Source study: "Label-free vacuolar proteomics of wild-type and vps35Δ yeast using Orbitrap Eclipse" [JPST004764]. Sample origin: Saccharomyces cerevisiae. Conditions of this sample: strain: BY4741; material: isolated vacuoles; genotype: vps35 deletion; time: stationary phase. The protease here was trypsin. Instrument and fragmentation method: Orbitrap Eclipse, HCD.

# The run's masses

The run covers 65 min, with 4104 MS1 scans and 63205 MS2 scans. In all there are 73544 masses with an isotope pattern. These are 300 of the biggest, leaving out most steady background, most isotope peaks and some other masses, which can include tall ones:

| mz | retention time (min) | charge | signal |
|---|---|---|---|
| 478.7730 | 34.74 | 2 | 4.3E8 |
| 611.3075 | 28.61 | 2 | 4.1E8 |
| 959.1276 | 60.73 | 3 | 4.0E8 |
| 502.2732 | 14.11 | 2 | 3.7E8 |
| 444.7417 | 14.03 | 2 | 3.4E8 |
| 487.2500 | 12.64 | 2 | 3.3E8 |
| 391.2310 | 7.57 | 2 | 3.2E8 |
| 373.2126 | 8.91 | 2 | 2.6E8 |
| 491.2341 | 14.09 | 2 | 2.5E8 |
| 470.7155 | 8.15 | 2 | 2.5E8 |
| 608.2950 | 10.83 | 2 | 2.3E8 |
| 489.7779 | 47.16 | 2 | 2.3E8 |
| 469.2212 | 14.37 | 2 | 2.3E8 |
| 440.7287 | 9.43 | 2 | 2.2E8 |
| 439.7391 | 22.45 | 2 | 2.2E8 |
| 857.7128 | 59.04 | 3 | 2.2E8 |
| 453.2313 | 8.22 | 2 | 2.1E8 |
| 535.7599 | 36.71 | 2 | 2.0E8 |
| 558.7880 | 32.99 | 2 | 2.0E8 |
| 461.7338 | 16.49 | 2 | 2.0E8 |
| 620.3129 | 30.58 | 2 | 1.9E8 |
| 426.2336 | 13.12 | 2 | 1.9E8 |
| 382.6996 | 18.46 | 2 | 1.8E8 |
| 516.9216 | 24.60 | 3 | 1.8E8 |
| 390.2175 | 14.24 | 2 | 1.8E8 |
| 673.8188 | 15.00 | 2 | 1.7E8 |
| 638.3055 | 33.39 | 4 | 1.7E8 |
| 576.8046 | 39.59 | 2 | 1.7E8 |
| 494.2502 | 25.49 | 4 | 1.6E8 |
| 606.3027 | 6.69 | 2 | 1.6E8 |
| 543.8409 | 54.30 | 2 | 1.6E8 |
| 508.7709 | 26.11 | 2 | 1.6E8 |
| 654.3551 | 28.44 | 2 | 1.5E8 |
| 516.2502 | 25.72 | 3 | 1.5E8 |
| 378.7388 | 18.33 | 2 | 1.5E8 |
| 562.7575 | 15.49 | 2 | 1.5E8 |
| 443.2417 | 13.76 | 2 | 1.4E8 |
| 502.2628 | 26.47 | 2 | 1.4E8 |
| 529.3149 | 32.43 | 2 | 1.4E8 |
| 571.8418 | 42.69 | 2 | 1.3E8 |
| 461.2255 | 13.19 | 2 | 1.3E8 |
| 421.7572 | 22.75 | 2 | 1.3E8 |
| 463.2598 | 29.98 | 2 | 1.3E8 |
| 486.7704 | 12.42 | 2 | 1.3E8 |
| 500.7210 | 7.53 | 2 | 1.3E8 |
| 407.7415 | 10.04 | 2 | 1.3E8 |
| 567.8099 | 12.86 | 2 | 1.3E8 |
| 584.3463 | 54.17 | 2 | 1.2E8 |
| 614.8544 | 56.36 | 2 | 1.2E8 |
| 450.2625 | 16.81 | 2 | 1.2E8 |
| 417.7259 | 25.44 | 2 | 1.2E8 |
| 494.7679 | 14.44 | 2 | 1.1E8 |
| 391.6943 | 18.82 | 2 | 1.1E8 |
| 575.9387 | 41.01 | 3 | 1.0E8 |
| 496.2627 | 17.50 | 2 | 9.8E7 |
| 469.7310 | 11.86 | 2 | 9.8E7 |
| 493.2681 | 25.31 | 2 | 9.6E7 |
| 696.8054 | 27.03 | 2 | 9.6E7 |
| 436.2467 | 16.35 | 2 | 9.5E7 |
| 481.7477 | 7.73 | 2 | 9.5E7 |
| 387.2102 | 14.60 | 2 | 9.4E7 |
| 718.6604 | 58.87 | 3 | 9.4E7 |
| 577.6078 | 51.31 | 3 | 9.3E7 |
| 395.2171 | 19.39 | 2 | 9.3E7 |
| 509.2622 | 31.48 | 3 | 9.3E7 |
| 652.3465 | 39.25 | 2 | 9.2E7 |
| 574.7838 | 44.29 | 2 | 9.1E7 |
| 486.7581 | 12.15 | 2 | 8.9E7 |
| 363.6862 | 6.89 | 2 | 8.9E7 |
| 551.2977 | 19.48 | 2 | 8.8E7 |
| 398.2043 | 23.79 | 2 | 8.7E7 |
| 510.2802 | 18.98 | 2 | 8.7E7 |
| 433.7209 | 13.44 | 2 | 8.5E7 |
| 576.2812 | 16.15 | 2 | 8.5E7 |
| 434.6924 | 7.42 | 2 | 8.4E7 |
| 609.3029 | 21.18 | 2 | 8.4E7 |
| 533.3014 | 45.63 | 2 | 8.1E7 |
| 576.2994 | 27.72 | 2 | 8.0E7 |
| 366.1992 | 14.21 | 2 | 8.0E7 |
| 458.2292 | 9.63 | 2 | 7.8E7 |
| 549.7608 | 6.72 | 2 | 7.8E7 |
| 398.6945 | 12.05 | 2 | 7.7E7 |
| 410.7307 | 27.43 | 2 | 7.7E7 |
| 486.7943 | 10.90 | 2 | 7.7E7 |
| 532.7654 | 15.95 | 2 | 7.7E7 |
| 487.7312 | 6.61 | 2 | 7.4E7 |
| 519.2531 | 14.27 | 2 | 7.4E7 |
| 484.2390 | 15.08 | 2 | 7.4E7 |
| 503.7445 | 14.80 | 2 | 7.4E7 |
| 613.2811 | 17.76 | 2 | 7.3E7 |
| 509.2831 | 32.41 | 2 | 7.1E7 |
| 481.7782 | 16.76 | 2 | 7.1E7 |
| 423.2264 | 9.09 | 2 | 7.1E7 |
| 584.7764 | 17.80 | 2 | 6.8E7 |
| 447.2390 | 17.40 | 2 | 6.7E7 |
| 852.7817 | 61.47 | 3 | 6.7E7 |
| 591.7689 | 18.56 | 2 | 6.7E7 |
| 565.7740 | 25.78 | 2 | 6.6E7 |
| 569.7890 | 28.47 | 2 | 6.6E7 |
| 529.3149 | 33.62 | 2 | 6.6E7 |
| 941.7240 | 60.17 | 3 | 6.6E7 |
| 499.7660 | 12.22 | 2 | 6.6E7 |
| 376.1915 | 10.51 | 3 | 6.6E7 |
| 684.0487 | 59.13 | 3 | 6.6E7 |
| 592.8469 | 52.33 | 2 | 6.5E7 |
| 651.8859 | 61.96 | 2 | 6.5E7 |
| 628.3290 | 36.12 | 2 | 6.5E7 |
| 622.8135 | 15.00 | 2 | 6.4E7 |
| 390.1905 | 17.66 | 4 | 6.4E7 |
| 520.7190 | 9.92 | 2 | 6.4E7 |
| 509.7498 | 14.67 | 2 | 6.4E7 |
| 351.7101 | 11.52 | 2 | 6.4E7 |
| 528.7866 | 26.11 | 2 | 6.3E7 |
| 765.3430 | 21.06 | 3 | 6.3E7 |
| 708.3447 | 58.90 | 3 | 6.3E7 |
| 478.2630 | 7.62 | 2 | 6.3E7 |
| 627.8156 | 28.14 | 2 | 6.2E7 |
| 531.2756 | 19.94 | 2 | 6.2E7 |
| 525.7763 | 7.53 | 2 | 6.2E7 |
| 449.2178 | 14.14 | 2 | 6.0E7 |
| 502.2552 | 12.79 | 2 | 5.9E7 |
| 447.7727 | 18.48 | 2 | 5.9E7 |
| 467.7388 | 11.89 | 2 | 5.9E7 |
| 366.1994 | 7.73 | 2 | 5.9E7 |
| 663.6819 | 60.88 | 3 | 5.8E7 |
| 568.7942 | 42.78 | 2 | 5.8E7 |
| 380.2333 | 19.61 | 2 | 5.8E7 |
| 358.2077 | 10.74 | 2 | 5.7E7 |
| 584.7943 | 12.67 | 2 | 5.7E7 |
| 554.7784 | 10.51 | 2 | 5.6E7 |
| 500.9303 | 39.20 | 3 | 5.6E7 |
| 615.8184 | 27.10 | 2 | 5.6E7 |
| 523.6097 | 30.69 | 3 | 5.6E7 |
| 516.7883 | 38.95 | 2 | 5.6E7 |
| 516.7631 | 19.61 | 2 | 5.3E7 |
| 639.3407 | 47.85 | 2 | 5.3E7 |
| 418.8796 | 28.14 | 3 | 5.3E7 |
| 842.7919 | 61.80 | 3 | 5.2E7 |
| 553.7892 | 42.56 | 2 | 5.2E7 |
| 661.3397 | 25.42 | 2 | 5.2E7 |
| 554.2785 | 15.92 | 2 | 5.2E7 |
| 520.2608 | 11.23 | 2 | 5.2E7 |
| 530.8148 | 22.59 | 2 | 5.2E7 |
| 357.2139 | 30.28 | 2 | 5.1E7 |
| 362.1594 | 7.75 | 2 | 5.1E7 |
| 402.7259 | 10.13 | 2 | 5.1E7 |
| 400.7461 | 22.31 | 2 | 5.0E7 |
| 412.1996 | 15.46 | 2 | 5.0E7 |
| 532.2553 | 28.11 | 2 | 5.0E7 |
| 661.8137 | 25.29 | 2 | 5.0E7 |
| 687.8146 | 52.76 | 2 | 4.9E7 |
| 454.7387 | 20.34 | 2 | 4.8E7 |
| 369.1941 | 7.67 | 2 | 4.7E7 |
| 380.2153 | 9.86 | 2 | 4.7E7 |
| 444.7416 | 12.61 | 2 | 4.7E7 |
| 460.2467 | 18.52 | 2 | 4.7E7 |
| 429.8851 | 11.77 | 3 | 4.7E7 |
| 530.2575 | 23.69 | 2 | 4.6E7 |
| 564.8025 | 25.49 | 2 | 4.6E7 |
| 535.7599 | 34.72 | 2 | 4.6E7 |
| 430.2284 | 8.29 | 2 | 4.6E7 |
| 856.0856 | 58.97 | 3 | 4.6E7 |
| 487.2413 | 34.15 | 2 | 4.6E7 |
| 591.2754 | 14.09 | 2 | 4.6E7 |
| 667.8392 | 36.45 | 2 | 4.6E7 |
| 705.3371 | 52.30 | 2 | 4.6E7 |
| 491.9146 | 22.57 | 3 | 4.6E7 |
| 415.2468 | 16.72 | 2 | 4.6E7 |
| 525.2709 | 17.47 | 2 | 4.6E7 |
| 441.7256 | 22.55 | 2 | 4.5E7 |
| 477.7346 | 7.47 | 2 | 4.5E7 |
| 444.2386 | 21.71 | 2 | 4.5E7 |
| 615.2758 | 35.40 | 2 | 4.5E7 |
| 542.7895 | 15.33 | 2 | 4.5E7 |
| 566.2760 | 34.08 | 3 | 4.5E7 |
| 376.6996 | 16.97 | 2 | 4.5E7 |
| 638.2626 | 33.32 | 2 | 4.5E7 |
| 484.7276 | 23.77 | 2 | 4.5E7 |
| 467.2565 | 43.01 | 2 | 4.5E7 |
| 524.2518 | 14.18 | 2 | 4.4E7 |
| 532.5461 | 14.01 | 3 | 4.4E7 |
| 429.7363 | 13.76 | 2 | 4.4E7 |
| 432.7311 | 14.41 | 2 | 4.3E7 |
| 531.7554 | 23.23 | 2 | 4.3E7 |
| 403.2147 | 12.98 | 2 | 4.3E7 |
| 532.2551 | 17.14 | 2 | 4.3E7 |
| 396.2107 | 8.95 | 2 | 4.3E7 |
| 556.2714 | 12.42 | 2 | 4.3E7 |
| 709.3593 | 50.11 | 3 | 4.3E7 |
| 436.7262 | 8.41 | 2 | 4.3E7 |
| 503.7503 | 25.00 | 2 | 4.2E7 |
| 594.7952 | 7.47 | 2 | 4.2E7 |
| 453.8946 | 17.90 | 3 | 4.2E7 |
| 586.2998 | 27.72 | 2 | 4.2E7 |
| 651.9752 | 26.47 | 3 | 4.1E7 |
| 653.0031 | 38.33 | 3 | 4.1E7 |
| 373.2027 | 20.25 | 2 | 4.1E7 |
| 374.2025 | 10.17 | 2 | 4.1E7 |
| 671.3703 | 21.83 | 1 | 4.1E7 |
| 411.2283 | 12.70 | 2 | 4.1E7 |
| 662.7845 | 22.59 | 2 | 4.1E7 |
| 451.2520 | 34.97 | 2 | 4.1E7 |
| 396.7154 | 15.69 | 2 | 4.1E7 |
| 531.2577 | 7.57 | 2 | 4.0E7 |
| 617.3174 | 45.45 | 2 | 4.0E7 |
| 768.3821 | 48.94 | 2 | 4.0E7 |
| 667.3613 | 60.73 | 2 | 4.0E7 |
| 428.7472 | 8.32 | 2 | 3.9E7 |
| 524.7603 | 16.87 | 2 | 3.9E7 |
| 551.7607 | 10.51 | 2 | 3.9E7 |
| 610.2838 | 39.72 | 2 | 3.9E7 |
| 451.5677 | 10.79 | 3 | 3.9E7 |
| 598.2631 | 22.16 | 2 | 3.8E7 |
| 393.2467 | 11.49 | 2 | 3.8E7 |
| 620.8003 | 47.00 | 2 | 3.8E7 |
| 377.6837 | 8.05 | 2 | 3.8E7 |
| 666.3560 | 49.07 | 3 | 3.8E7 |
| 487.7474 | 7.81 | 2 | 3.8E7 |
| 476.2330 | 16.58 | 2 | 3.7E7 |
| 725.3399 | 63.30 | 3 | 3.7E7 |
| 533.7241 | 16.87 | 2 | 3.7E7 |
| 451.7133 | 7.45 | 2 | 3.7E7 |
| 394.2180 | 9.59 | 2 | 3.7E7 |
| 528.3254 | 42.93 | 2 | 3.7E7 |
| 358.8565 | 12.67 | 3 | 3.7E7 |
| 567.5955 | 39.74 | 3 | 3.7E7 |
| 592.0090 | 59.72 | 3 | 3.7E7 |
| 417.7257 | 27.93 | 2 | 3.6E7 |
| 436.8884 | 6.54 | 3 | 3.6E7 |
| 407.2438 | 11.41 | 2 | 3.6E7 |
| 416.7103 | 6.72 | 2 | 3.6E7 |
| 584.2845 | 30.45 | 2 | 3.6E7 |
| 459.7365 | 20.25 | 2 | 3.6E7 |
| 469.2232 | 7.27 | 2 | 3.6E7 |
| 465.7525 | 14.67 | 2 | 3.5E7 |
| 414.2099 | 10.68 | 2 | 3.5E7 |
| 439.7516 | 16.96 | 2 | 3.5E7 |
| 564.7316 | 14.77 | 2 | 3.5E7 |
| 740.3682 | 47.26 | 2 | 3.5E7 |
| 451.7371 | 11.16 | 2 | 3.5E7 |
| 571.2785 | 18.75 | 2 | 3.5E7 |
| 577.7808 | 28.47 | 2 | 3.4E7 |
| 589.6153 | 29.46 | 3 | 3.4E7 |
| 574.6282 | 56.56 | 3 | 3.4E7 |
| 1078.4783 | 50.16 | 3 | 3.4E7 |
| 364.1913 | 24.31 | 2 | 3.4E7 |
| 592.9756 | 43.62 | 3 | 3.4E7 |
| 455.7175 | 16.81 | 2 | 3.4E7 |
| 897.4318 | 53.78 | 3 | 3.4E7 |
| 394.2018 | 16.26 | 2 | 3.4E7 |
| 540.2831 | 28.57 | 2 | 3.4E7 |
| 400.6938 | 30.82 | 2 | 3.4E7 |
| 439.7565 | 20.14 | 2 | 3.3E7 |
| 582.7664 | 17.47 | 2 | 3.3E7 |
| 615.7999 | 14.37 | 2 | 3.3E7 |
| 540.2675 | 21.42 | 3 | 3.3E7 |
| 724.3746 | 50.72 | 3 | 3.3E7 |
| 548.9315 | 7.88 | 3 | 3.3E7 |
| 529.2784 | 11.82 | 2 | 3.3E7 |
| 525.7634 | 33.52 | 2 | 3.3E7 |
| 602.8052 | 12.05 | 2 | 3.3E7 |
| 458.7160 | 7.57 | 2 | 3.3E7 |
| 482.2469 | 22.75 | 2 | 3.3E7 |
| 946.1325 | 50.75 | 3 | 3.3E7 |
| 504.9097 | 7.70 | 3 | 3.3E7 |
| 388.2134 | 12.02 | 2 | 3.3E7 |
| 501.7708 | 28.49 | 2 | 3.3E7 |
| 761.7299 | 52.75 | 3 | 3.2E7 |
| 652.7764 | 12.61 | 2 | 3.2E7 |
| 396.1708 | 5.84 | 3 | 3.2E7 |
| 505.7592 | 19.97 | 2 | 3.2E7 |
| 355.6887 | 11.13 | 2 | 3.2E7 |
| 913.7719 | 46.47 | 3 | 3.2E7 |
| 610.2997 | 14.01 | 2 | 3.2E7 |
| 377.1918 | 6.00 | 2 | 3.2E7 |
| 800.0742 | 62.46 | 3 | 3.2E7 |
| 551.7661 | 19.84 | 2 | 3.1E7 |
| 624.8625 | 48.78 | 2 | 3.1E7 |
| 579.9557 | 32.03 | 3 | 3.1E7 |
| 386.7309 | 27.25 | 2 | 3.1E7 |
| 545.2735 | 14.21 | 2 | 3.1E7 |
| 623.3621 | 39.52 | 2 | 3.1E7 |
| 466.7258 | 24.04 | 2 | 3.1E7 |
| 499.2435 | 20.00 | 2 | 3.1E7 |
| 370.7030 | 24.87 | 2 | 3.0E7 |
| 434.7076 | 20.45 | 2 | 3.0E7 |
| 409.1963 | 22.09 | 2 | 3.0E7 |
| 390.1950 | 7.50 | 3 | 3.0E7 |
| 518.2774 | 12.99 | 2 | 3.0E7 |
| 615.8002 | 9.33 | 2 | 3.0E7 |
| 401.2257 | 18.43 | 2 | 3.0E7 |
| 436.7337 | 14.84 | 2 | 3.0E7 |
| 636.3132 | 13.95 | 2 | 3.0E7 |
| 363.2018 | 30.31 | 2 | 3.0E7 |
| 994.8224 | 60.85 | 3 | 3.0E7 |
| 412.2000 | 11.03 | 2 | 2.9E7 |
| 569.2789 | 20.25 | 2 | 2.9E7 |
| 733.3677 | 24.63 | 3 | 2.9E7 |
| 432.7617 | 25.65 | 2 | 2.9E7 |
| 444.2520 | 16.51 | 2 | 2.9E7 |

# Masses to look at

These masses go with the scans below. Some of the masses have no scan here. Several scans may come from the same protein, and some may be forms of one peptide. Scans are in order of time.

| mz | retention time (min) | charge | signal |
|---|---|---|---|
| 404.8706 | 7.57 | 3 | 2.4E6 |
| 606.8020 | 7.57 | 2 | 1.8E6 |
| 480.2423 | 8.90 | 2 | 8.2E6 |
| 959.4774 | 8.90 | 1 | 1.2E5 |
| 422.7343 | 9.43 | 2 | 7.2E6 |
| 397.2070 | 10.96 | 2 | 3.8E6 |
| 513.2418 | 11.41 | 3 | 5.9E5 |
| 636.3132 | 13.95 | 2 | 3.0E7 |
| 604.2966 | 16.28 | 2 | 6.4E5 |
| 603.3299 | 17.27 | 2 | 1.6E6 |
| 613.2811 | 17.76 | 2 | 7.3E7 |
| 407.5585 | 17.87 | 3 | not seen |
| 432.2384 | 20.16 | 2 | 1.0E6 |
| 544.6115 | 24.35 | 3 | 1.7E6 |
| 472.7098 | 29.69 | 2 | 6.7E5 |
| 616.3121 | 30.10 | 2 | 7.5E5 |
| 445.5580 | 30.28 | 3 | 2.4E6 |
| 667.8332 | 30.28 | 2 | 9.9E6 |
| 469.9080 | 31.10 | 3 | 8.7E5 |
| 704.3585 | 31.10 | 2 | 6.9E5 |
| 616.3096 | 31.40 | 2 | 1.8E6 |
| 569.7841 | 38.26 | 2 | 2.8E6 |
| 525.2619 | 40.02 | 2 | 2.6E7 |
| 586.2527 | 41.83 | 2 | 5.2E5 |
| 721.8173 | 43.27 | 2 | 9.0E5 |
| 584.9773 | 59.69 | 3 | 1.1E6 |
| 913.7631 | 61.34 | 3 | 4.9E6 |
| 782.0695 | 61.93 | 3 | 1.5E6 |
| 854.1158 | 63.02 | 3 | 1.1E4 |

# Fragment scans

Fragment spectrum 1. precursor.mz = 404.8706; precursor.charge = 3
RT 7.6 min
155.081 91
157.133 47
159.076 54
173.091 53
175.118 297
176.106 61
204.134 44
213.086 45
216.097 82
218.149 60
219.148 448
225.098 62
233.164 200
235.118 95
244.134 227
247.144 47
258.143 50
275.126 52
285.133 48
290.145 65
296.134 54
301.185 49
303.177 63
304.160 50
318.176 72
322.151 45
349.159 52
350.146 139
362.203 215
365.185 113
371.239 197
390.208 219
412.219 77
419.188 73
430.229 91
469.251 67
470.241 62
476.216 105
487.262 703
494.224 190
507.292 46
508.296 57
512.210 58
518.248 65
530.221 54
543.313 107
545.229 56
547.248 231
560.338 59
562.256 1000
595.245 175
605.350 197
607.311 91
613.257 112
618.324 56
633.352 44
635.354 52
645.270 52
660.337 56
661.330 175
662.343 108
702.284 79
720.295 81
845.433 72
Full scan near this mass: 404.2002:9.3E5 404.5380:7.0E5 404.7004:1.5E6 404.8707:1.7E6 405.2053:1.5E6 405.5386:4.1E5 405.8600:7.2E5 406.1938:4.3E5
Identified fragments:
  175.12 y1
  303.18 y2
  390.21 y3
  487.26 y4
  244.13 y4++
  159.08 b2
  296.13 b3
  512.21 b5
  613.26 b6
  469.25 y4-H2O
  595.25 b6-H2O
Candidate sequences:
1. ASHSETLPSQR	99%
Protein: UBX domain-containing protein 2 (UBX2, Q04228)

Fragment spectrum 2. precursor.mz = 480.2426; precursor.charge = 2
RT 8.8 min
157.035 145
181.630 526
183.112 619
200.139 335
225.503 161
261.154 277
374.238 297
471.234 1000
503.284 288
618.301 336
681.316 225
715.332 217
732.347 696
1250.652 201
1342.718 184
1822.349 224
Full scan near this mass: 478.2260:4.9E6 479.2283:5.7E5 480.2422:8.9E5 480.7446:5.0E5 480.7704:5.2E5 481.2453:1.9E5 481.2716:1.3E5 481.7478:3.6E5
Identified fragments:
  261.15 y2
  374.24 y3
  503.28 y4
  618.30 y5
  732.35 y6
  681.32 b6-H2O
  200.14 a2
  471.23 p-H2O++
Candidate sequences:
1. QVNDELNK	99%
Protein: V-type proton ATPase subunit E (VMA4, P22203)

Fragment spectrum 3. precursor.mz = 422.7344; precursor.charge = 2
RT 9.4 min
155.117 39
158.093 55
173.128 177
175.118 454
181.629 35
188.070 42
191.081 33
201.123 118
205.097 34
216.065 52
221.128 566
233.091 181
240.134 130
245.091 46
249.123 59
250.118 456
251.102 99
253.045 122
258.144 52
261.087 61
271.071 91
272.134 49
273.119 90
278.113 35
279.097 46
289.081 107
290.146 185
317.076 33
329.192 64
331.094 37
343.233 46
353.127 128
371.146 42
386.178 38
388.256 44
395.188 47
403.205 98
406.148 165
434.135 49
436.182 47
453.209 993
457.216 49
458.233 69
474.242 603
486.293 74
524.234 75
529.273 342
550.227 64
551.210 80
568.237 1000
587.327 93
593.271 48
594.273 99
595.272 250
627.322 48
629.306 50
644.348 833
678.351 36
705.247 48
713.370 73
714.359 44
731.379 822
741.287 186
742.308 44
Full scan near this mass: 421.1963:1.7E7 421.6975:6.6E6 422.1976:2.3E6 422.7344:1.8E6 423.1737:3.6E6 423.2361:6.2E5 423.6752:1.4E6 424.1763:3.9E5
Identified fragments:
  175.12 y1
  403.21 y3
  474.24 y4
  587.33 y5
  644.35 y6
  731.38 y7
  201.12 b2
  258.14 b3
  158.09 y1-NH3
  272.13 y2-NH3
  386.18 y3-NH3
  457.22 y4-NH3
  627.32 y6-NH3
  713.37 y7-H2O
  714.36 y7-NH3
  240.13 b3-H2O
  173.13 a2
Candidate sequences:
1. LSGIANNR	99%
Protein: V-type proton ATPase subunit E (VMA4, P22203)

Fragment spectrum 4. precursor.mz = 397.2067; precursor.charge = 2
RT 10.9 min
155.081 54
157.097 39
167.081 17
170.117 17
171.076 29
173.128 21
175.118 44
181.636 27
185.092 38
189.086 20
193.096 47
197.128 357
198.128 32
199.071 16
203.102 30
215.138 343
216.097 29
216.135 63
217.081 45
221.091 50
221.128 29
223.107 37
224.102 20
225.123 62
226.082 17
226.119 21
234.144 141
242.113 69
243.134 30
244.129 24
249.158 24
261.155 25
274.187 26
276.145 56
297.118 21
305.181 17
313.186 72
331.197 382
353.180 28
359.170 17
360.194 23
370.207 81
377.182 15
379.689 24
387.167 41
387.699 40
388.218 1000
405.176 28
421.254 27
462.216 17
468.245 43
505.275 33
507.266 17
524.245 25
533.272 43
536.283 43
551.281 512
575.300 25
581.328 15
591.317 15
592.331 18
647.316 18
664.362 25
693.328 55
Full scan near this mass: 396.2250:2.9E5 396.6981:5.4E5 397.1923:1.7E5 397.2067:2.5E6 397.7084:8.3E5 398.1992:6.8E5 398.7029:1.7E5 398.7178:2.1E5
Identified fragments:
  234.14 y2
  331.20 y3
  388.22 y4
  551.28 y5
  276.15 y5++
  664.36 y6
  243.13 b2
  216.14 y2-H2O
  313.19 y3-H2O
  370.21 y4-H2O
  533.27 y5-H2O
  225.12 b2-H2O
  215.14 a2
  155.08 GP internal
  157.10 PS-CO internal
  167.08 PS-H2O internal
  185.09 PS internal
  193.10 YG-CO internal
  221.09 YG internal
  224.10 GPS-H2O internal
  242.11 GPS internal
  405.18 YGPS internal
Candidate sequences:
1. ELYGPSK	99%
Protein: V-type proton ATPase subunit E (VMA4, P22203)

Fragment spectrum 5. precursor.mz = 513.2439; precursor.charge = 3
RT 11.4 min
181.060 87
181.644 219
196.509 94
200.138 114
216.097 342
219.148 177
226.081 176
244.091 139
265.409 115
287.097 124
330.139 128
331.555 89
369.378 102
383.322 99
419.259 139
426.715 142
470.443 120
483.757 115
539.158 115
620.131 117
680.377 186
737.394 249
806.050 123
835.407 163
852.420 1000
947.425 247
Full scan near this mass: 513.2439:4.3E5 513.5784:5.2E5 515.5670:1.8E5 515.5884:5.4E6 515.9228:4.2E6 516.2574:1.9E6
Identified fragments:
  419.26 y3
  680.38 y5
  737.39 y6
  852.42 y7
  426.72 y7++
  244.09 b2
  835.41 y7-NH3
  226.08 b2-H2O
  216.10 a2
  287.10 DGN internal
  330.14 TNN internal
Candidate sequences:
1. NETNNIDGNFK[Carbamidomethyl]SK	35%
Protein: V-type proton ATPase subunit E (VMA4, P22203), if the peptide is right

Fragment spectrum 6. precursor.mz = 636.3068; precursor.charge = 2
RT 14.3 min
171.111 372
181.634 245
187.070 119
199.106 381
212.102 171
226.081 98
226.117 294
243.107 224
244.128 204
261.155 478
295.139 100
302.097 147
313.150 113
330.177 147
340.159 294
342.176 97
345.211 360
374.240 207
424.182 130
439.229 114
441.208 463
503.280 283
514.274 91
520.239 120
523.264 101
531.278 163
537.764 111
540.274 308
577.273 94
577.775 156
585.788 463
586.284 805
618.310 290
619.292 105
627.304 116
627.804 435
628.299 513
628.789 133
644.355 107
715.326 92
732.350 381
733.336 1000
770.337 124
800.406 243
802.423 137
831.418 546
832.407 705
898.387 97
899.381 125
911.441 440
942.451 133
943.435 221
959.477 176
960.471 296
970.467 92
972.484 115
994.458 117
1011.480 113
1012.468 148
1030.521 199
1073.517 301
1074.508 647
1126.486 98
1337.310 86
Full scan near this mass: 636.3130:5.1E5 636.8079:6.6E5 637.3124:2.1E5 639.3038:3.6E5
Relative to scan 2, the neutral mass is about 312.13 Da heavier. Shared peaks include scan 2's y2, y3, y4, y5 and y6.
Identified fragments:
  261.16 y2
  374.24 y3
  503.28 y4
  618.31 y5
  732.35 y6
  831.42 y7
  959.48 y8
  1073.52 y9
  585.79 y10++
  199.11 b2
  313.15 b3
  441.21 b4
  540.27 b5
  898.39 b8
  244.13 y2-NH3
  715.33 y6-NH3
  942.45 y8-NH3
  577.27 y10-NH3++
  295.14 b3-H2O
  424.18 b4-NH3
  171.11 a2
  627.30 p-H2O++
  627.80 p-NH3++
  212.10 PN internal
  243.11 NQ internal
  340.16 PNQ internal
  342.18 NQV internal
  439.23 PNQV internal
Candidate sequences:
1. TPNQVNDELNK	90%
Protein: V-type proton ATPase subunit E (VMA4, P22203)

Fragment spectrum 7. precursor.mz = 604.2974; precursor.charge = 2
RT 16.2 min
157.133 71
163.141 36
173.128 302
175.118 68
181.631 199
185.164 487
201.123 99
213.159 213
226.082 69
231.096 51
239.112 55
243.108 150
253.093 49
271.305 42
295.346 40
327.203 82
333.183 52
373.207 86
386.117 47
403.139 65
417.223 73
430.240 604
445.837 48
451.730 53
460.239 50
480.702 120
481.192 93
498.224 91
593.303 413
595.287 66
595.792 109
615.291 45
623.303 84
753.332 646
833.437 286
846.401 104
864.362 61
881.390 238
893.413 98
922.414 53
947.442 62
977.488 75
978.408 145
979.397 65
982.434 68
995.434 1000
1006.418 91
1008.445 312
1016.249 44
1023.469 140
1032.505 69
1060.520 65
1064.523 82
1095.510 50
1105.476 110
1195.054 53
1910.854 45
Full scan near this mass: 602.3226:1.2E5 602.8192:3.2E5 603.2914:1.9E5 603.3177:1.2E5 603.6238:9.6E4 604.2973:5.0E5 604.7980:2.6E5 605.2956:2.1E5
Identified fragments:
  175.12 y1
  430.24 y4
  593.30 y5
  753.33 y6
  881.39 y7
  995.43 y8
  498.22 y8++
  213.16 b2
  327.20 b3
  615.29 b5
  864.36 y7-NH3
  978.41 y8-NH3
  185.16 a2
  595.29 p-H2O++
  243.11 NQ internal
  403.14 NQC[Carbamidomethyl] internal
Candidate sequences:
1. LVNQC[Carbamidomethyl]YPTGR	99%
Protein: Protein EFR3 (EFR3, Q03653)

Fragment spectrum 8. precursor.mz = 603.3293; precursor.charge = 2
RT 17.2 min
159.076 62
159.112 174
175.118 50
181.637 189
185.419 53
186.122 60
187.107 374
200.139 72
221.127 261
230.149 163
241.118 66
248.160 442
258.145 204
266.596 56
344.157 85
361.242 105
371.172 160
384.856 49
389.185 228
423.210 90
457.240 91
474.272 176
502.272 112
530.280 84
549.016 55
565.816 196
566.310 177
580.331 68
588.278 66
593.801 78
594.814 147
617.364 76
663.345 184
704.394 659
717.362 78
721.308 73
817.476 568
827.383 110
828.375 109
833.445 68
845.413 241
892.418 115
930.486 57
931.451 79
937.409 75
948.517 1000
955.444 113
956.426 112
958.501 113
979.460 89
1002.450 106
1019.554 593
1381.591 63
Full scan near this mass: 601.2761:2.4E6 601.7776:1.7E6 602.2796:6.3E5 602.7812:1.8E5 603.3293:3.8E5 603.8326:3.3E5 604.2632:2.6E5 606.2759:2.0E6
Identified fragments:
  248.16 y2
  361.24 y3
  617.36 y5
  704.39 y6
  817.48 y7
  948.52 y8
  1019.55 y9
  258.15 b2
  389.19 b3
  502.27 b4
  717.36 b6
  845.41 b7
  423.21 b7++
  958.50 b8
  530.28 b9++
  241.12 b2-NH3
  371.17 b3-H2O
  159.11 a1
  230.15 a2
  474.27 a4
  594.81 p-NH3++
  344.16 SQQ internal
  457.24 LSQQ internal
Candidate sequences:
1. K[Carboxymethyl]AMLSQQITK	75%
Protein: V-type proton ATPase subunit E (VMA4, P22203), if the peptide is right

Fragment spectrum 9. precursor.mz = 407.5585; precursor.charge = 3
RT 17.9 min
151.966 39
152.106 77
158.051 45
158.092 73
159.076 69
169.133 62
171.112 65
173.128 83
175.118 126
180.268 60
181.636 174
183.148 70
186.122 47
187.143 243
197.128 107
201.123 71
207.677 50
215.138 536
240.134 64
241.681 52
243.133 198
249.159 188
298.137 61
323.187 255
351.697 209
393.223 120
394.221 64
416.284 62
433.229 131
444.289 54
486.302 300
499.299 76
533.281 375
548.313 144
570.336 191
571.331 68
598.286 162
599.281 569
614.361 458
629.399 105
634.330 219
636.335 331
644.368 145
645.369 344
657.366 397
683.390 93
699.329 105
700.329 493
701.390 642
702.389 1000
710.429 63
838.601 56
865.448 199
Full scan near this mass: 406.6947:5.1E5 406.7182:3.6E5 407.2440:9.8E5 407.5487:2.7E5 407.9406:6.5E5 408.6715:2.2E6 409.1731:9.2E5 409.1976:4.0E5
Identified fragments:
  175.12 y1
  548.31 y4
  645.37 y5
  323.19 y5++
  702.39 y6
  351.70 y6++
  865.45 y7
  433.23 y7++
  243.13 b2
  158.09 y1-NH3
  215.14 a2
Candidate sequences:
1. LELYGPSK[Carbamidomethyl]TR	70%
Protein: V-type proton ATPase subunit E (VMA4, P22203), if the peptide is right

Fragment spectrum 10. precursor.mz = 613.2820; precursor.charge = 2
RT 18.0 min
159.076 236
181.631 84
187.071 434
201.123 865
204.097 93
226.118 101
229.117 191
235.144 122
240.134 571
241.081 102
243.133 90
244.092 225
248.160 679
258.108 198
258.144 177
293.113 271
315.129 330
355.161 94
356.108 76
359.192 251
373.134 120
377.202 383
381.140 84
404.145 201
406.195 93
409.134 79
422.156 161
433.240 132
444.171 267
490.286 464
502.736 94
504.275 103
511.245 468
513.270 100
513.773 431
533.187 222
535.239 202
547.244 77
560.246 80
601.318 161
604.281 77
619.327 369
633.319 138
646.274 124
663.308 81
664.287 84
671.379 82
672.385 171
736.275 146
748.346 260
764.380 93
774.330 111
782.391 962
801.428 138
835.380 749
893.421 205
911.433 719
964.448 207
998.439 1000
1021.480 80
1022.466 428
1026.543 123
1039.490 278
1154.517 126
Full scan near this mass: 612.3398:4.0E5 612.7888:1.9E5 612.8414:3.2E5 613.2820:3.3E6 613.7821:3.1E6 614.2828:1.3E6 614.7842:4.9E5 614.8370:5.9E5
Identified fragments:
  248.16 y2
  377.20 y3
  490.29 y4
  619.33 y5
  782.39 y6
  911.43 y7
  1039.49 y8
  1154.52 y9
  187.07 b2
  315.13 b3
  444.17 b4
  736.28 b6
  359.19 y3-H2O
  601.32 y5-H2O
  764.38 y6-H2O
  893.42 y7-H2O
  1021.48 y8-H2O
  1022.47 y8-NH3
  511.25 y8-H2O++
  159.08 a2
  604.28 p-H2O++
  240.13 EK-H2O internal
  243.13 EI internal
  244.09 DQ internal
  258.11 QE internal
  258.14 EK internal
  293.11 EY internal
  373.13 DQE internal
  404.15 EYE-H2O internal
  406.20 YEI internal
  422.16 EYE internal
  535.24 EYEI internal
Candidate sequences:
1. ADQEYEIEKT	99%
Protein: V-type proton ATPase subunit E (VMA4, P22203)

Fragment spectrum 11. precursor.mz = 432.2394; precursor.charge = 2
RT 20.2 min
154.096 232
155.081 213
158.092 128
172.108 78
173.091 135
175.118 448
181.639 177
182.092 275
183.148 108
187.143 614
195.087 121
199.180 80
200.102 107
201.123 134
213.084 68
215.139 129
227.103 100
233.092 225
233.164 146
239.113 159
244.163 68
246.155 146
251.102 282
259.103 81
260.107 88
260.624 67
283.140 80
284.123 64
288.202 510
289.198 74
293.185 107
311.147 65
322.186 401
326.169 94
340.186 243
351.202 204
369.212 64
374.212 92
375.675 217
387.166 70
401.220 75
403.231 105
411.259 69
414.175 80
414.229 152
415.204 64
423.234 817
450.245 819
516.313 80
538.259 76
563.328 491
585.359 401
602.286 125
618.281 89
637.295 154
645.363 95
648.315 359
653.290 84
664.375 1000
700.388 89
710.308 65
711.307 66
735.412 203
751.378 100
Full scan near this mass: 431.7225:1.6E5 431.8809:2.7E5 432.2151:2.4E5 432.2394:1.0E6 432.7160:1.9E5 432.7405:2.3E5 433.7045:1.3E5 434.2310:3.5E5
Identified fragments:
  175.12 y1
  322.19 y2
  450.25 y3
  563.33 y4
  664.38 y5
  735.41 y6
  200.10 b2
  414.23 b4
  158.09 y1-NH3
  182.09 b2-H2O
  283.14 b3-H2O
  284.12 b3-NH3
  172.11 a2
  423.23 p-H2O++
  155.08 AT-H2O internal
  173.09 AT internal
  187.14 TL-CO internal
  215.14 TL internal
Candidate sequences:
1. QATLQFR	99%
Protein: UBX domain-containing protein 2 (UBX2, Q04228)

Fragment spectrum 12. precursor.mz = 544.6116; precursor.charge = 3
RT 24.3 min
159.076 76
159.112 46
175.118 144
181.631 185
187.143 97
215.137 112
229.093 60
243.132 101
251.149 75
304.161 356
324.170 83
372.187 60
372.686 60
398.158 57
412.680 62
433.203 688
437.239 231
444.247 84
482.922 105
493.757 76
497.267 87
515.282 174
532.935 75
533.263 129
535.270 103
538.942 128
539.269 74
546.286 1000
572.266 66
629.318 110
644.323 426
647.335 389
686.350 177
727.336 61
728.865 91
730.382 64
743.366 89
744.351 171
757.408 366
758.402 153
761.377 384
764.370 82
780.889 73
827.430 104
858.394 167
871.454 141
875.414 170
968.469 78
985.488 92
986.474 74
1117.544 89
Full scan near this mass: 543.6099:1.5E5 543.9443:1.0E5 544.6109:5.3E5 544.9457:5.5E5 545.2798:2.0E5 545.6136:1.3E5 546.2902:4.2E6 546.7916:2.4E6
Identified fragments:
  175.12 y1
  304.16 y2
  433.20 y3
  546.29 y4
  647.34 y5
  324.17 y5++
  761.38 y6
  875.41 y7
  1117.54 y9
  780.89 y13++
  159.08 b2
  515.28 b5
  644.32 b6
  757.41 b7
  871.45 b8
  985.49 b9
  629.32 y5-H2O
  743.37 y6-H2O
  744.35 y6-NH3
  372.19 y6-H2O++
  858.39 y7-NH3
  728.87 y12-NH3++
  497.27 b5-H2O
  968.47 b9-NH3
  187.14 TL-CO internal
  215.14 TL internal
  229.09 NN internal
  243.13 IE internal
  444.25 SDKI internal
Candidate sequences:
1. ASDKIEINNTLEER	99%
Protein: V-type proton ATPase subunit E (VMA4, P22203)

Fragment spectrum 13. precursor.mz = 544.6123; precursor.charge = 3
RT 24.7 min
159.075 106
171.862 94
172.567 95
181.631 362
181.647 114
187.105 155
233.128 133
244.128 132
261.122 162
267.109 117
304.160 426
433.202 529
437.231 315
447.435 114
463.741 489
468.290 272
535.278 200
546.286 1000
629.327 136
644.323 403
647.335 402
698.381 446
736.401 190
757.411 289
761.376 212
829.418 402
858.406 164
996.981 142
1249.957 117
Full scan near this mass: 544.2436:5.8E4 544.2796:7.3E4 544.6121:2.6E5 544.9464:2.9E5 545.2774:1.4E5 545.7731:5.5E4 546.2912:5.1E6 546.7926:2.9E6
The same precursor as scan 12 and at about the same time. The peaks in common include that scan's b2, b6, b7, y2, y3, y4, y5 and y6.
Identified fragments:
  304.16 y2
  433.20 y3
  546.29 y4
  647.34 y5
  761.38 y6
  159.08 b2
  644.32 b6
  757.41 b7
  629.33 y5-H2O
  244.13 DK internal
Candidate sequences:
1. ASDKIEINNTLEER	99%
Protein: V-type proton ATPase subunit E (VMA4, P22203)

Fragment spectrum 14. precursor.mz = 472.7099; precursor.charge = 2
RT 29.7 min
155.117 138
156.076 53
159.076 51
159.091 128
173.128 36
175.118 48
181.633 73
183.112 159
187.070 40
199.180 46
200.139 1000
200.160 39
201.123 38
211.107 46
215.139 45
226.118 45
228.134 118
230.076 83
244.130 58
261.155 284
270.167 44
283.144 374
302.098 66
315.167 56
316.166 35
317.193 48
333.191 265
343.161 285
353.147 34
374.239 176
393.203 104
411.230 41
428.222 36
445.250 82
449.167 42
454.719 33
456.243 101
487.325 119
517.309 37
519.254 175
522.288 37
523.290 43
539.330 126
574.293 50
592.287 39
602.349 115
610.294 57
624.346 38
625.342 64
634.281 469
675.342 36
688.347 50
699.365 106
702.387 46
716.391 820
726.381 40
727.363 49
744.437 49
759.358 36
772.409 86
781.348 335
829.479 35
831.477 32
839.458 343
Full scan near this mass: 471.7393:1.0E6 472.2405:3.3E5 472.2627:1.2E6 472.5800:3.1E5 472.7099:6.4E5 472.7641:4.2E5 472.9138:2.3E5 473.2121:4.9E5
Identified fragments:
  333.19 y2
  519.25 y4
  634.28 y5
  781.35 y6
  316.17 y2-NH3
  283.14 a2
  302.10 DGE internal
  449.17 FDGE internal
  159.09 immonium W
Candidate sequences:
1. YFDGEWK	95%
Protein: UBX domain-containing protein 2 (UBX2, Q04228)

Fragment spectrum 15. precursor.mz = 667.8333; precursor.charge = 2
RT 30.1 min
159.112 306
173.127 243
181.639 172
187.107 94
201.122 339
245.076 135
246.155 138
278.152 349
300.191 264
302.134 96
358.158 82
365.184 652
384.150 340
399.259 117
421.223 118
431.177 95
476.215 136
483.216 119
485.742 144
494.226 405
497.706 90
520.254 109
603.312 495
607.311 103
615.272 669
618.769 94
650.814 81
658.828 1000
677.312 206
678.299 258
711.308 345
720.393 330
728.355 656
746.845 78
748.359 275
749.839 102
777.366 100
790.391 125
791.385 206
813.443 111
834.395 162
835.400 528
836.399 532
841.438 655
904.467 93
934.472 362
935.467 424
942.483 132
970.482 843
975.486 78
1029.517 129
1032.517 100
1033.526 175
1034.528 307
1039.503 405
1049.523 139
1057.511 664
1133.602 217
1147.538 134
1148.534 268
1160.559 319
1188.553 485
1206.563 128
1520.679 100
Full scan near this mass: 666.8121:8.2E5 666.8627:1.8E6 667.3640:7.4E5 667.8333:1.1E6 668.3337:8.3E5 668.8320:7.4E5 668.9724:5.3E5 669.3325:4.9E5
Identified fragments:
  278.15 y2
  365.18 y3
  494.23 y4
  607.31 y5
  720.39 y6
  1049.52 y9
  603.31 y10++
  615.27 b5
  728.36 b6
  841.44 b7
  421.22 b7++
  970.48 b8
  485.74 b8++
  1057.51 b9
  1188.55 b10
  476.22 y4-H2O
  384.15 b3-NH3
  483.22 b4-NH3
  1039.50 b9-H2O
  520.25 b9-H2O++
  813.44 a7
  942.48 a8
  1029.52 a9
  1160.56 a10
  658.83 p-H2O++
Candidate sequences:
1. ERDVDLIESMK	99%
Protein: V-type proton ATPase subunit E (VMA4, P22203)

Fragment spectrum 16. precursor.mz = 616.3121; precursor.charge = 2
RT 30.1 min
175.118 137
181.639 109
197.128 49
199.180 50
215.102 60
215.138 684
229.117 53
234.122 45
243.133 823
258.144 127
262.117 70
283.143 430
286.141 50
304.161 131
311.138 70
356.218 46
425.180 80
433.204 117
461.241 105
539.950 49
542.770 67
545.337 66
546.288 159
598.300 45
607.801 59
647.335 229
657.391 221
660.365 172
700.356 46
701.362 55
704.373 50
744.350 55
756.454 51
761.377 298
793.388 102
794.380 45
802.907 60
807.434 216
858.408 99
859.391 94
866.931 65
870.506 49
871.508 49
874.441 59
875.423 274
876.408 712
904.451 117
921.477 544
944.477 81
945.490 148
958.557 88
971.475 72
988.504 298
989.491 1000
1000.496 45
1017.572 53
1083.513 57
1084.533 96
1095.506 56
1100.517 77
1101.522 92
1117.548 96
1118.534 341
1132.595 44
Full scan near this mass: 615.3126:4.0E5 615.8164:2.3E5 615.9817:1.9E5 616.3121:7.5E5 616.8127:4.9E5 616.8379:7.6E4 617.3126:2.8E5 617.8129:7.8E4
Against scan 12, this peptide measures about 400.20 Da lighter. Shared peaks include scan 12's y1, y2, y3, y4, y5 and y6.
Identified fragments:
  175.12 y1
  304.16 y2
  433.20 y3
  546.29 y4
  647.34 y5
  761.38 y6
  876.41 y7
  989.49 y8
  1118.53 y9
  243.13 b2
  356.22 b3
  744.35 y6-NH3
  971.48 y8-H2O
  1100.52 y9-H2O
  215.14 a2
  607.80 p-NH3++
  229.12 IN[Deamidated] internal
  1101.52 y9-H2O M+1
Candidate sequences:
1. IEIN[Deamidated]NTLEER	98%
Protein: V-type proton ATPase subunit E (VMA4, P22203)

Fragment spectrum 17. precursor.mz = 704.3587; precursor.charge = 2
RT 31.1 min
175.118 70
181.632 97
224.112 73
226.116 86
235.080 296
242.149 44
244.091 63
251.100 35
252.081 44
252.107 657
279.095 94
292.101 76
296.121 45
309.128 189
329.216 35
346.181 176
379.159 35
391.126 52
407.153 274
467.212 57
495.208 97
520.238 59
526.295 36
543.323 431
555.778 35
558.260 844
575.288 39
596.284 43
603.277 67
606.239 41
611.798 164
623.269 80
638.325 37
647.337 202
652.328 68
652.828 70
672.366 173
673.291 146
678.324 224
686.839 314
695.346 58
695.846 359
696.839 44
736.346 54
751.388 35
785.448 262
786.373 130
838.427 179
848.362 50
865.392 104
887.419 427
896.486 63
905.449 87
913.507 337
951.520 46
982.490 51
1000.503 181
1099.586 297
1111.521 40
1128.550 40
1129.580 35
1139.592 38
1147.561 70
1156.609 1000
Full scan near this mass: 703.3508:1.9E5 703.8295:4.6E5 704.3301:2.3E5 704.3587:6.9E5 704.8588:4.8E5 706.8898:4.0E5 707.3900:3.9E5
Identified fragments:
  175.12 y1
  543.32 y5
  672.37 y6
  785.45 y7
  913.51 y8
  1099.59 y9
  1156.61 y10
  647.34 y11++
  252.11 b2
  309.13 b3
  495.21 b4
  623.27 b5
  736.35 b6
  865.39 b7
  526.30 y5-NH3
  896.49 y8-NH3
  1139.59 y10-NH3
  638.33 y11-H2O++
  235.08 b2-NH3
  292.10 b3-NH3
  606.24 b5-NH3
  848.36 b7-NH3
  1128.55 b10-H2O
  224.11 a2
  467.21 a4
  695.35 p-H2O++
  695.85 p-NH3++
  242.15 QL internal
Candidate sequences:
1. NHGWQLEPALSR	99%
Protein: UBX domain-containing protein 2 (UBX2, Q04228)

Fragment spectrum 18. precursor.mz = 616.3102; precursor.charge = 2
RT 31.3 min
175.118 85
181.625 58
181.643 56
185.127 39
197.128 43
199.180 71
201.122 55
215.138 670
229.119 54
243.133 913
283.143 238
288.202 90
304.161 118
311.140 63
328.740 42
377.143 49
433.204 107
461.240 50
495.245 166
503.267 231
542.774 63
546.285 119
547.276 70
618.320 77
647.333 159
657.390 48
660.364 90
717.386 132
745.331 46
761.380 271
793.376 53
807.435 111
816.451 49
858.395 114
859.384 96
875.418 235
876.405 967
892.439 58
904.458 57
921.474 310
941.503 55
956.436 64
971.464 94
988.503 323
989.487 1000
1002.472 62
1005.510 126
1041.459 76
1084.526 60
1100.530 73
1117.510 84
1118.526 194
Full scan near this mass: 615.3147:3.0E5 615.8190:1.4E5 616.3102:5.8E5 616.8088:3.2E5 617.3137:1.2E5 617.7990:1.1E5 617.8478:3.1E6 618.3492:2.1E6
Same precursor as scan 16. Recurring here: that scan's y2, y3, y4, y5, y6, y7, y8 and y9.
Identified fragments:
  175.12 y1
  304.16 y2
  433.20 y3
  546.29 y4
  647.33 y5
  761.38 y6
  876.41 y7
  989.49 y8
  495.25 y8++
  1118.53 y9
  243.13 b2
  858.40 y7-H2O
  859.38 y7-NH3
  971.46 y8-H2O
  1100.53 y9-H2O
  215.14 a2
  201.12 IN[Deamidated]-CO internal
  229.12 IN[Deamidated] internal
Candidate sequences:
1. IEIN[Deamidated]NTLEER	90%
2. IEINN[Deamidated]TLEER	5%
Too few site-determining ions to place the modification firmly.
Protein: V-type proton ATPase subunit E (VMA4, P22203)

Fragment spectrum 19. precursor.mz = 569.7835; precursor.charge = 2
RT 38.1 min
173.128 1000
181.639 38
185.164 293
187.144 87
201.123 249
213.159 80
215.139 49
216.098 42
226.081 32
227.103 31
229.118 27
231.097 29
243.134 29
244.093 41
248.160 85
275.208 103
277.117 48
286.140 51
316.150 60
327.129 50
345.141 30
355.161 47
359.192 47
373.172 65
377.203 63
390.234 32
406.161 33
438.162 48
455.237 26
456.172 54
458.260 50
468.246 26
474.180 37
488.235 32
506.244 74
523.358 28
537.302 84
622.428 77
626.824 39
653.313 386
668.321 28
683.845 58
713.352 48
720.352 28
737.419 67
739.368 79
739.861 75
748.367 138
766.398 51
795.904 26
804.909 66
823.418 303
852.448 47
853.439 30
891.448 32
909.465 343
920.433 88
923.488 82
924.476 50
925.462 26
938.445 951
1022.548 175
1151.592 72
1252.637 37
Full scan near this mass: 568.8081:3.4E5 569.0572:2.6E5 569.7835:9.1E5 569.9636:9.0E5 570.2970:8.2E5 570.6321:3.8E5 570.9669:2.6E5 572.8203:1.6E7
Identified fragments:
  248.16 y2
  377.20 y3
  506.24 y4
  653.31 y5
  766.40 y6
  823.42 y7
  938.45 y8
  201.12 b2
  316.15 b3
  373.17 b4
  359.19 y3-H2O
  488.24 y4-H2O
  920.43 y8-H2O
  355.16 b4-H2O
  468.25 b5-H2O
  173.13 a2
  229.12 LD internal
  231.10 ET internal
  277.12 FE internal
  286.14 LDG internal
  406.16 FEE internal
Candidate sequences:
1. SLDGIFEETK	99%
Protein: V-type proton ATPase subunit E (VMA4, P22203)

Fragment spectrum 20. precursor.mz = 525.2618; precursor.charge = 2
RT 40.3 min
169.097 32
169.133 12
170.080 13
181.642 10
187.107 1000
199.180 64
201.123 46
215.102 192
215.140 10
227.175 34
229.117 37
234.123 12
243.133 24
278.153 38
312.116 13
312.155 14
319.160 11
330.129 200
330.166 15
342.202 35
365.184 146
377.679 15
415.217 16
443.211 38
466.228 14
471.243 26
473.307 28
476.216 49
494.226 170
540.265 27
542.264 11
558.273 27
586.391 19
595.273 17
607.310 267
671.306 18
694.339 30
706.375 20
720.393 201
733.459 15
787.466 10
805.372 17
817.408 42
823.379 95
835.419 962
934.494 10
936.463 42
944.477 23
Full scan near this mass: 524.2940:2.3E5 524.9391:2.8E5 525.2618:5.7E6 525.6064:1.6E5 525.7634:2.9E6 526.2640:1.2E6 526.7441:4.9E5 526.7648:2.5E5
Relative to scan 15, the neutral mass is about 285.14 Da lighter. The peaks in common include scan 15's y2, y3, y4, y5 and y6. Shifted by that mass: that scan's b5 to 330.13 (b3 here), b6 to 443.21 (b4 here).
Identified fragments:
  278.15 y2
  365.18 y3
  494.23 y4
  607.31 y5
  720.39 y6
  835.42 y7
  934.49 y8
  215.10 b2
  330.13 b3
  443.21 b4
  476.22 y4-H2O
  817.41 y7-H2O
  312.12 b3-H2O
  187.11 a2
  415.22 a4
  199.18 LI-CO internal
  201.12 DL-CO internal
  215.14 IE-CO internal
  227.18 LI internal
  229.12 DL internal
  243.13 IE internal
  312.16 IES-H2O internal
  330.17 IES internal
  342.20 DLI internal
  471.24 DLIE internal
Candidate sequences:
1. DVDLIESMK	99%
Protein: V-type proton ATPase subunit E (VMA4, P22203)

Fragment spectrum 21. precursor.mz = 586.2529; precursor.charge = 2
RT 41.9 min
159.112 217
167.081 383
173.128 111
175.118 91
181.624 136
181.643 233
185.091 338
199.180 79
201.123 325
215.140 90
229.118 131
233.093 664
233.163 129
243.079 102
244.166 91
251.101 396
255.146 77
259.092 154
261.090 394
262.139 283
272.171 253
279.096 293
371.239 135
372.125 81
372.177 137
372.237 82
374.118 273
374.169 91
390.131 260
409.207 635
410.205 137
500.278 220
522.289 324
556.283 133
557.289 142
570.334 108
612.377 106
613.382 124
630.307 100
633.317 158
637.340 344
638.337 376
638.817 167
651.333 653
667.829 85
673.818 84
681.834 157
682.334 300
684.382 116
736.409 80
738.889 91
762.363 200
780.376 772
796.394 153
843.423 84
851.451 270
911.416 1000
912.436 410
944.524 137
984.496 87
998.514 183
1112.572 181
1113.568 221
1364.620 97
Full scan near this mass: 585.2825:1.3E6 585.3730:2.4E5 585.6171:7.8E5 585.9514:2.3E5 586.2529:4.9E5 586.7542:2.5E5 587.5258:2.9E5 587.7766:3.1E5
Identified fragments:
  262.14 y2
  409.21 y3
  522.29 y4
  651.33 y5
  780.38 y6
  911.42 y7
  261.09 b2
  633.32 y5-H2O
  762.36 y6-H2O
  243.08 b2-H2O
  374.12 b3-H2O
  233.09 a2
  372.18 EEI internal
  390.13 MEE internal
Candidate sequences:
1. EMMEEIFDK	99%
Protein: Protein EFR3 (EFR3, Q03653)
Probably co-isolated: YDLSYNFNVHEVPR, charge 3, m/z 584.95; its peaks: y1 175.12, y2 272.17, b2 279.10, y3 371.24, y4 500.28, y5 637.34, y6 736.41

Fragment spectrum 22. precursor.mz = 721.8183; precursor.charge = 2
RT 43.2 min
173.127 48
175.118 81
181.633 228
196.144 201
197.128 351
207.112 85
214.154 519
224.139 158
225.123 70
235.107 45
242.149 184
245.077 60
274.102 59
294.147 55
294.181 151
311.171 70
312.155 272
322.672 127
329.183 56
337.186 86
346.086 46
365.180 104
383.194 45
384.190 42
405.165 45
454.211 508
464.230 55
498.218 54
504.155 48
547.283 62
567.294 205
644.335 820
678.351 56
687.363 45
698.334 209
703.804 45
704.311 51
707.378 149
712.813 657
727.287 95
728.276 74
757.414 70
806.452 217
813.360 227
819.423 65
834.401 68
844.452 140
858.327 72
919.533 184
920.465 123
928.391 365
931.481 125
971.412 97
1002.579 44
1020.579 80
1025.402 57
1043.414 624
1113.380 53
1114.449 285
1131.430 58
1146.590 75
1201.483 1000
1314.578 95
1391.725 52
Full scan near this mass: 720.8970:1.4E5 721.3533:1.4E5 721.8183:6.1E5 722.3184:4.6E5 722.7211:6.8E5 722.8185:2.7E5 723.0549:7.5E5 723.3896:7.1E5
Identified fragments:
  294.18 y2
  454.21 y3
  567.29 y4
  698.33 y5
  813.36 y6
  928.39 y7
  1043.41 y8
  1114.45 y9
  1201.48 y10
  1314.58 y11
  242.15 b2
  329.18 b3
  1025.40 y8-H2O
  224.14 b2-H2O
  225.12 b2-NH3
  311.17 b3-H2O
  312.16 b3-NH3
  383.19 b4-NH3
  498.22 b5-NH3
  727.29 b7-H2O
  728.28 b7-NH3
  858.33 b8-H2O
  971.41 b9-H2O
  214.15 a2
  712.81 p-H2O++
  274.10 SAD internal
  346.09 DDD internal
  405.17 MLC[Carbamidomethyl] internal
Candidate sequences:
1. QLSADDDMLC[Carbamidomethyl]FK	99%
Protein: UBX domain-containing protein 2 (UBX2, Q04228)
Probably co-isolated: ATLAHNVVLTGGTSSIPGLSDR, charge 3, m/z 722.72; its peaks: y1 175.12, y5 547.28, y6 644.34, b7 707.38, y7 757.41, b8 806.45, y8 844.45, b9 919.53, y9 931.48, b10 1020.58

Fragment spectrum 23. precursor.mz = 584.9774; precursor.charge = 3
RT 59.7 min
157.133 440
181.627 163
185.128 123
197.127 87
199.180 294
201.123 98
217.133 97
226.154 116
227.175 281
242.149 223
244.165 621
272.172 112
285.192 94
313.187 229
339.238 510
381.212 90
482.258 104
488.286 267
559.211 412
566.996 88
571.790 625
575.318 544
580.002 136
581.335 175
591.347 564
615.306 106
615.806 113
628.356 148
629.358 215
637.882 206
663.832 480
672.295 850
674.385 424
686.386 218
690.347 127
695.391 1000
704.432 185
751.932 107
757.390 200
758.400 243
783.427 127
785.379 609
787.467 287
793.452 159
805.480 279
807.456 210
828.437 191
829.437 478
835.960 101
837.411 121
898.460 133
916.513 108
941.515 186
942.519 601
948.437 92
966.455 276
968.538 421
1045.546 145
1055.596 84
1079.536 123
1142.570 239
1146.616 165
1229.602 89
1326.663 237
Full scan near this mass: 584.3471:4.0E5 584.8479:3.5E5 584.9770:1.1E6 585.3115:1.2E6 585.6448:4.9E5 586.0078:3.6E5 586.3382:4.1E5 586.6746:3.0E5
Identified fragments:
  244.17 y2
  488.29 y4
  674.39 y6
  787.47 y7
  916.51 y8
  575.32 b5
  690.35 b6
  837.41 b7
  966.46 b8
  1079.54 b9
  226.15 y2-H2O
  948.44 b8-H2O
Candidate sequences:
1. GKLEFDFELVSPFPK	99%
Protein: UBX domain-containing protein 2 (UBX2, Q04228)

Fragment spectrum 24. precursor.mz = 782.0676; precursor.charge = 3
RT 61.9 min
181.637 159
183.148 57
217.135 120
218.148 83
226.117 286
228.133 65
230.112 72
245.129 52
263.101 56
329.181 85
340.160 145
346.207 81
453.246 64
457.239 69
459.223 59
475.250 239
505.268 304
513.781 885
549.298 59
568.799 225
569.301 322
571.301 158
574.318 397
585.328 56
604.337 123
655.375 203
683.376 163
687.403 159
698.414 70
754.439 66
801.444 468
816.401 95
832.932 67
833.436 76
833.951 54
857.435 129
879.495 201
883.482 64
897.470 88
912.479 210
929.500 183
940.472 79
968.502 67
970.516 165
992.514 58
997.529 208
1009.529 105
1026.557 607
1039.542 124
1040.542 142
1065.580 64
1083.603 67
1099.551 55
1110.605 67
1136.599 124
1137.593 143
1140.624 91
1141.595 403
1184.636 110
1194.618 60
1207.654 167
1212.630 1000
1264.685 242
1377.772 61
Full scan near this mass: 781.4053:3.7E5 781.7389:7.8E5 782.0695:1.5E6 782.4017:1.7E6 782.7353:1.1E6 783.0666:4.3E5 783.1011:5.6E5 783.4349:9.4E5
Identified fragments:
  585.33 y5
  698.41 y6
  1039.54 y9
  1136.60 y10
  568.80 y10++
  228.13 b2
  329.18 a3
  569.30 y10++ M+1
  1040.54 y9 M+1
  1137.59 y10 M+1
Candidate sequences:
1. LNEFQVITN[Deamidated]FPPEDLPDVVR isolated at M+1	35%
2. LNEFQ[Deamidated]VITNFPPEDLPDVVR isolated at M+1	10%
Protein: UBX domain-containing protein 2 (UBX2, Q04228), if the peptide is right

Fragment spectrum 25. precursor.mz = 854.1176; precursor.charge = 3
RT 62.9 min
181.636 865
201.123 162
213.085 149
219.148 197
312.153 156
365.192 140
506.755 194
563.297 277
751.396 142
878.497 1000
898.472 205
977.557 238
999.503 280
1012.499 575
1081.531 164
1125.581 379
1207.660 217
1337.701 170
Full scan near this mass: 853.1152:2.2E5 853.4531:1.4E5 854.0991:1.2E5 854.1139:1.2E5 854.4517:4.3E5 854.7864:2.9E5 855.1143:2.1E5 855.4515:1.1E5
Identified fragments:
  878.50 y8
  977.56 y9
  1207.66 y11
  365.19 b3
  751.40 b6
  898.47 b7
  1012.50 b8
  506.76 b8++
  1125.58 b9
  563.30 b9++
  201.12 SI internal
Candidate sequences:
1. NHIIC[Carbamidomethyl]LFNIVETEVPSSILFSK	90%
Protein: Protein EFR3 (EFR3, Q03653)

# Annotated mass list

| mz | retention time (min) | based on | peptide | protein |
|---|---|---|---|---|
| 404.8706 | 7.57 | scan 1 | ASHSETLPSQR | UBX2 |
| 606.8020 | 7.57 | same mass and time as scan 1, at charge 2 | ASHSETLPSQR | UBX2 |
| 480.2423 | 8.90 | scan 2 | QVNDELNK | VMA4 |
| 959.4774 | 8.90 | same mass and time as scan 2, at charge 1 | QVNDELNK | VMA4 |
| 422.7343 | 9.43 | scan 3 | LSGIANNR | VMA4 |
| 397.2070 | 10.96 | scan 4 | ELYGPSK | VMA4 |
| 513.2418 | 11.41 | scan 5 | NETNNIDGNFK[Carbamidomethyl]SK (only a guess) | VMA4, if the peptide is right |
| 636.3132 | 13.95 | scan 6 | TPNQVNDELNK | VMA4 |
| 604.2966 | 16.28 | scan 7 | LVNQC[Carbamidomethyl]YPTGR | EFR3 |
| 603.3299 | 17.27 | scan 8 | K[Carboxymethyl]AMLSQQITK (uncertain) | VMA4, if the peptide is right |
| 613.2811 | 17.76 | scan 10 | ADQEYEIEKT | VMA4 |
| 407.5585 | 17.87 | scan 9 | LELYGPSK[Carbamidomethyl]TR (uncertain) | VMA4, if the peptide is right |
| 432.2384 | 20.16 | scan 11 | QATLQFR | UBX2 |
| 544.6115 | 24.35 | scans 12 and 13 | ASDKIEINNTLEER | VMA4 |
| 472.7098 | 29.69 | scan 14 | YFDGEWK | UBX2 |
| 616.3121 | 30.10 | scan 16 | IEIN[Deamidated]NTLEER | VMA4 |
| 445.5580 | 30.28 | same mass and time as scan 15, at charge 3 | ERDVDLIESMK | VMA4 |
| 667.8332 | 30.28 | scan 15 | ERDVDLIESMK | VMA4 |
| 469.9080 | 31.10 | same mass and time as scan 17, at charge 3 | NHGWQLEPALSR | UBX2 |
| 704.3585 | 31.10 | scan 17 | NHGWQLEPALSR | UBX2 |
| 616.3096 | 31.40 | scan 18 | IEIN[Deamidated]NTLEER (site uncertain) | VMA4 |
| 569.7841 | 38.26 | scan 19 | SLDGIFEETK | VMA4 |
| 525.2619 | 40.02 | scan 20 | DVDLIESMK | VMA4 |
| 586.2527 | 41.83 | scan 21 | EMMEEIFDK | EFR3 |
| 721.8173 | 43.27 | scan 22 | QLSADDDMLC[Carbamidomethyl]FK | UBX2 |
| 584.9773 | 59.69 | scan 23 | GKLEFDFELVSPFPK | UBX2 |
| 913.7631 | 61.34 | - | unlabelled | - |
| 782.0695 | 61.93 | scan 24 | LNEFQVITN[Deamidated]FPPEDLPDVVR isolated at M+1 (only a guess) | UBX2, if the peptide is right |
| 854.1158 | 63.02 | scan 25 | NHIIC[Carbamidomethyl]LFNIVETEVPSSILFSK | EFR3 |

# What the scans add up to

- Scans 1, 11, 14, 17, 22 and 23: 6 peptides of UBX domain-containing protein 2 (UBX2, Q04228). These scans cover residues 44-62, 315-325, 431-437, 487-498 and 529-543 of its 584 residues. Scan 24 may belong here too.
- Scans 2, 3, 4, 6, 10, 12, 13, 15, 16, 18, 19 and 20: 10 peptides of V-type proton ATPase subunit E (VMA4, P22203). These scans cover residues 9-19, 39-48, 95-104, 107-114, 143-153, 193-206 and 221-227 of its 233 residues. Scans 5, 8 and 9 may belong here too.
- Scans 7, 21 and 25: 3 peptides of Protein EFR3 (EFR3, Q03653). These scans cover residues 16-25, 432-453 and 469-477 of its 782 residues.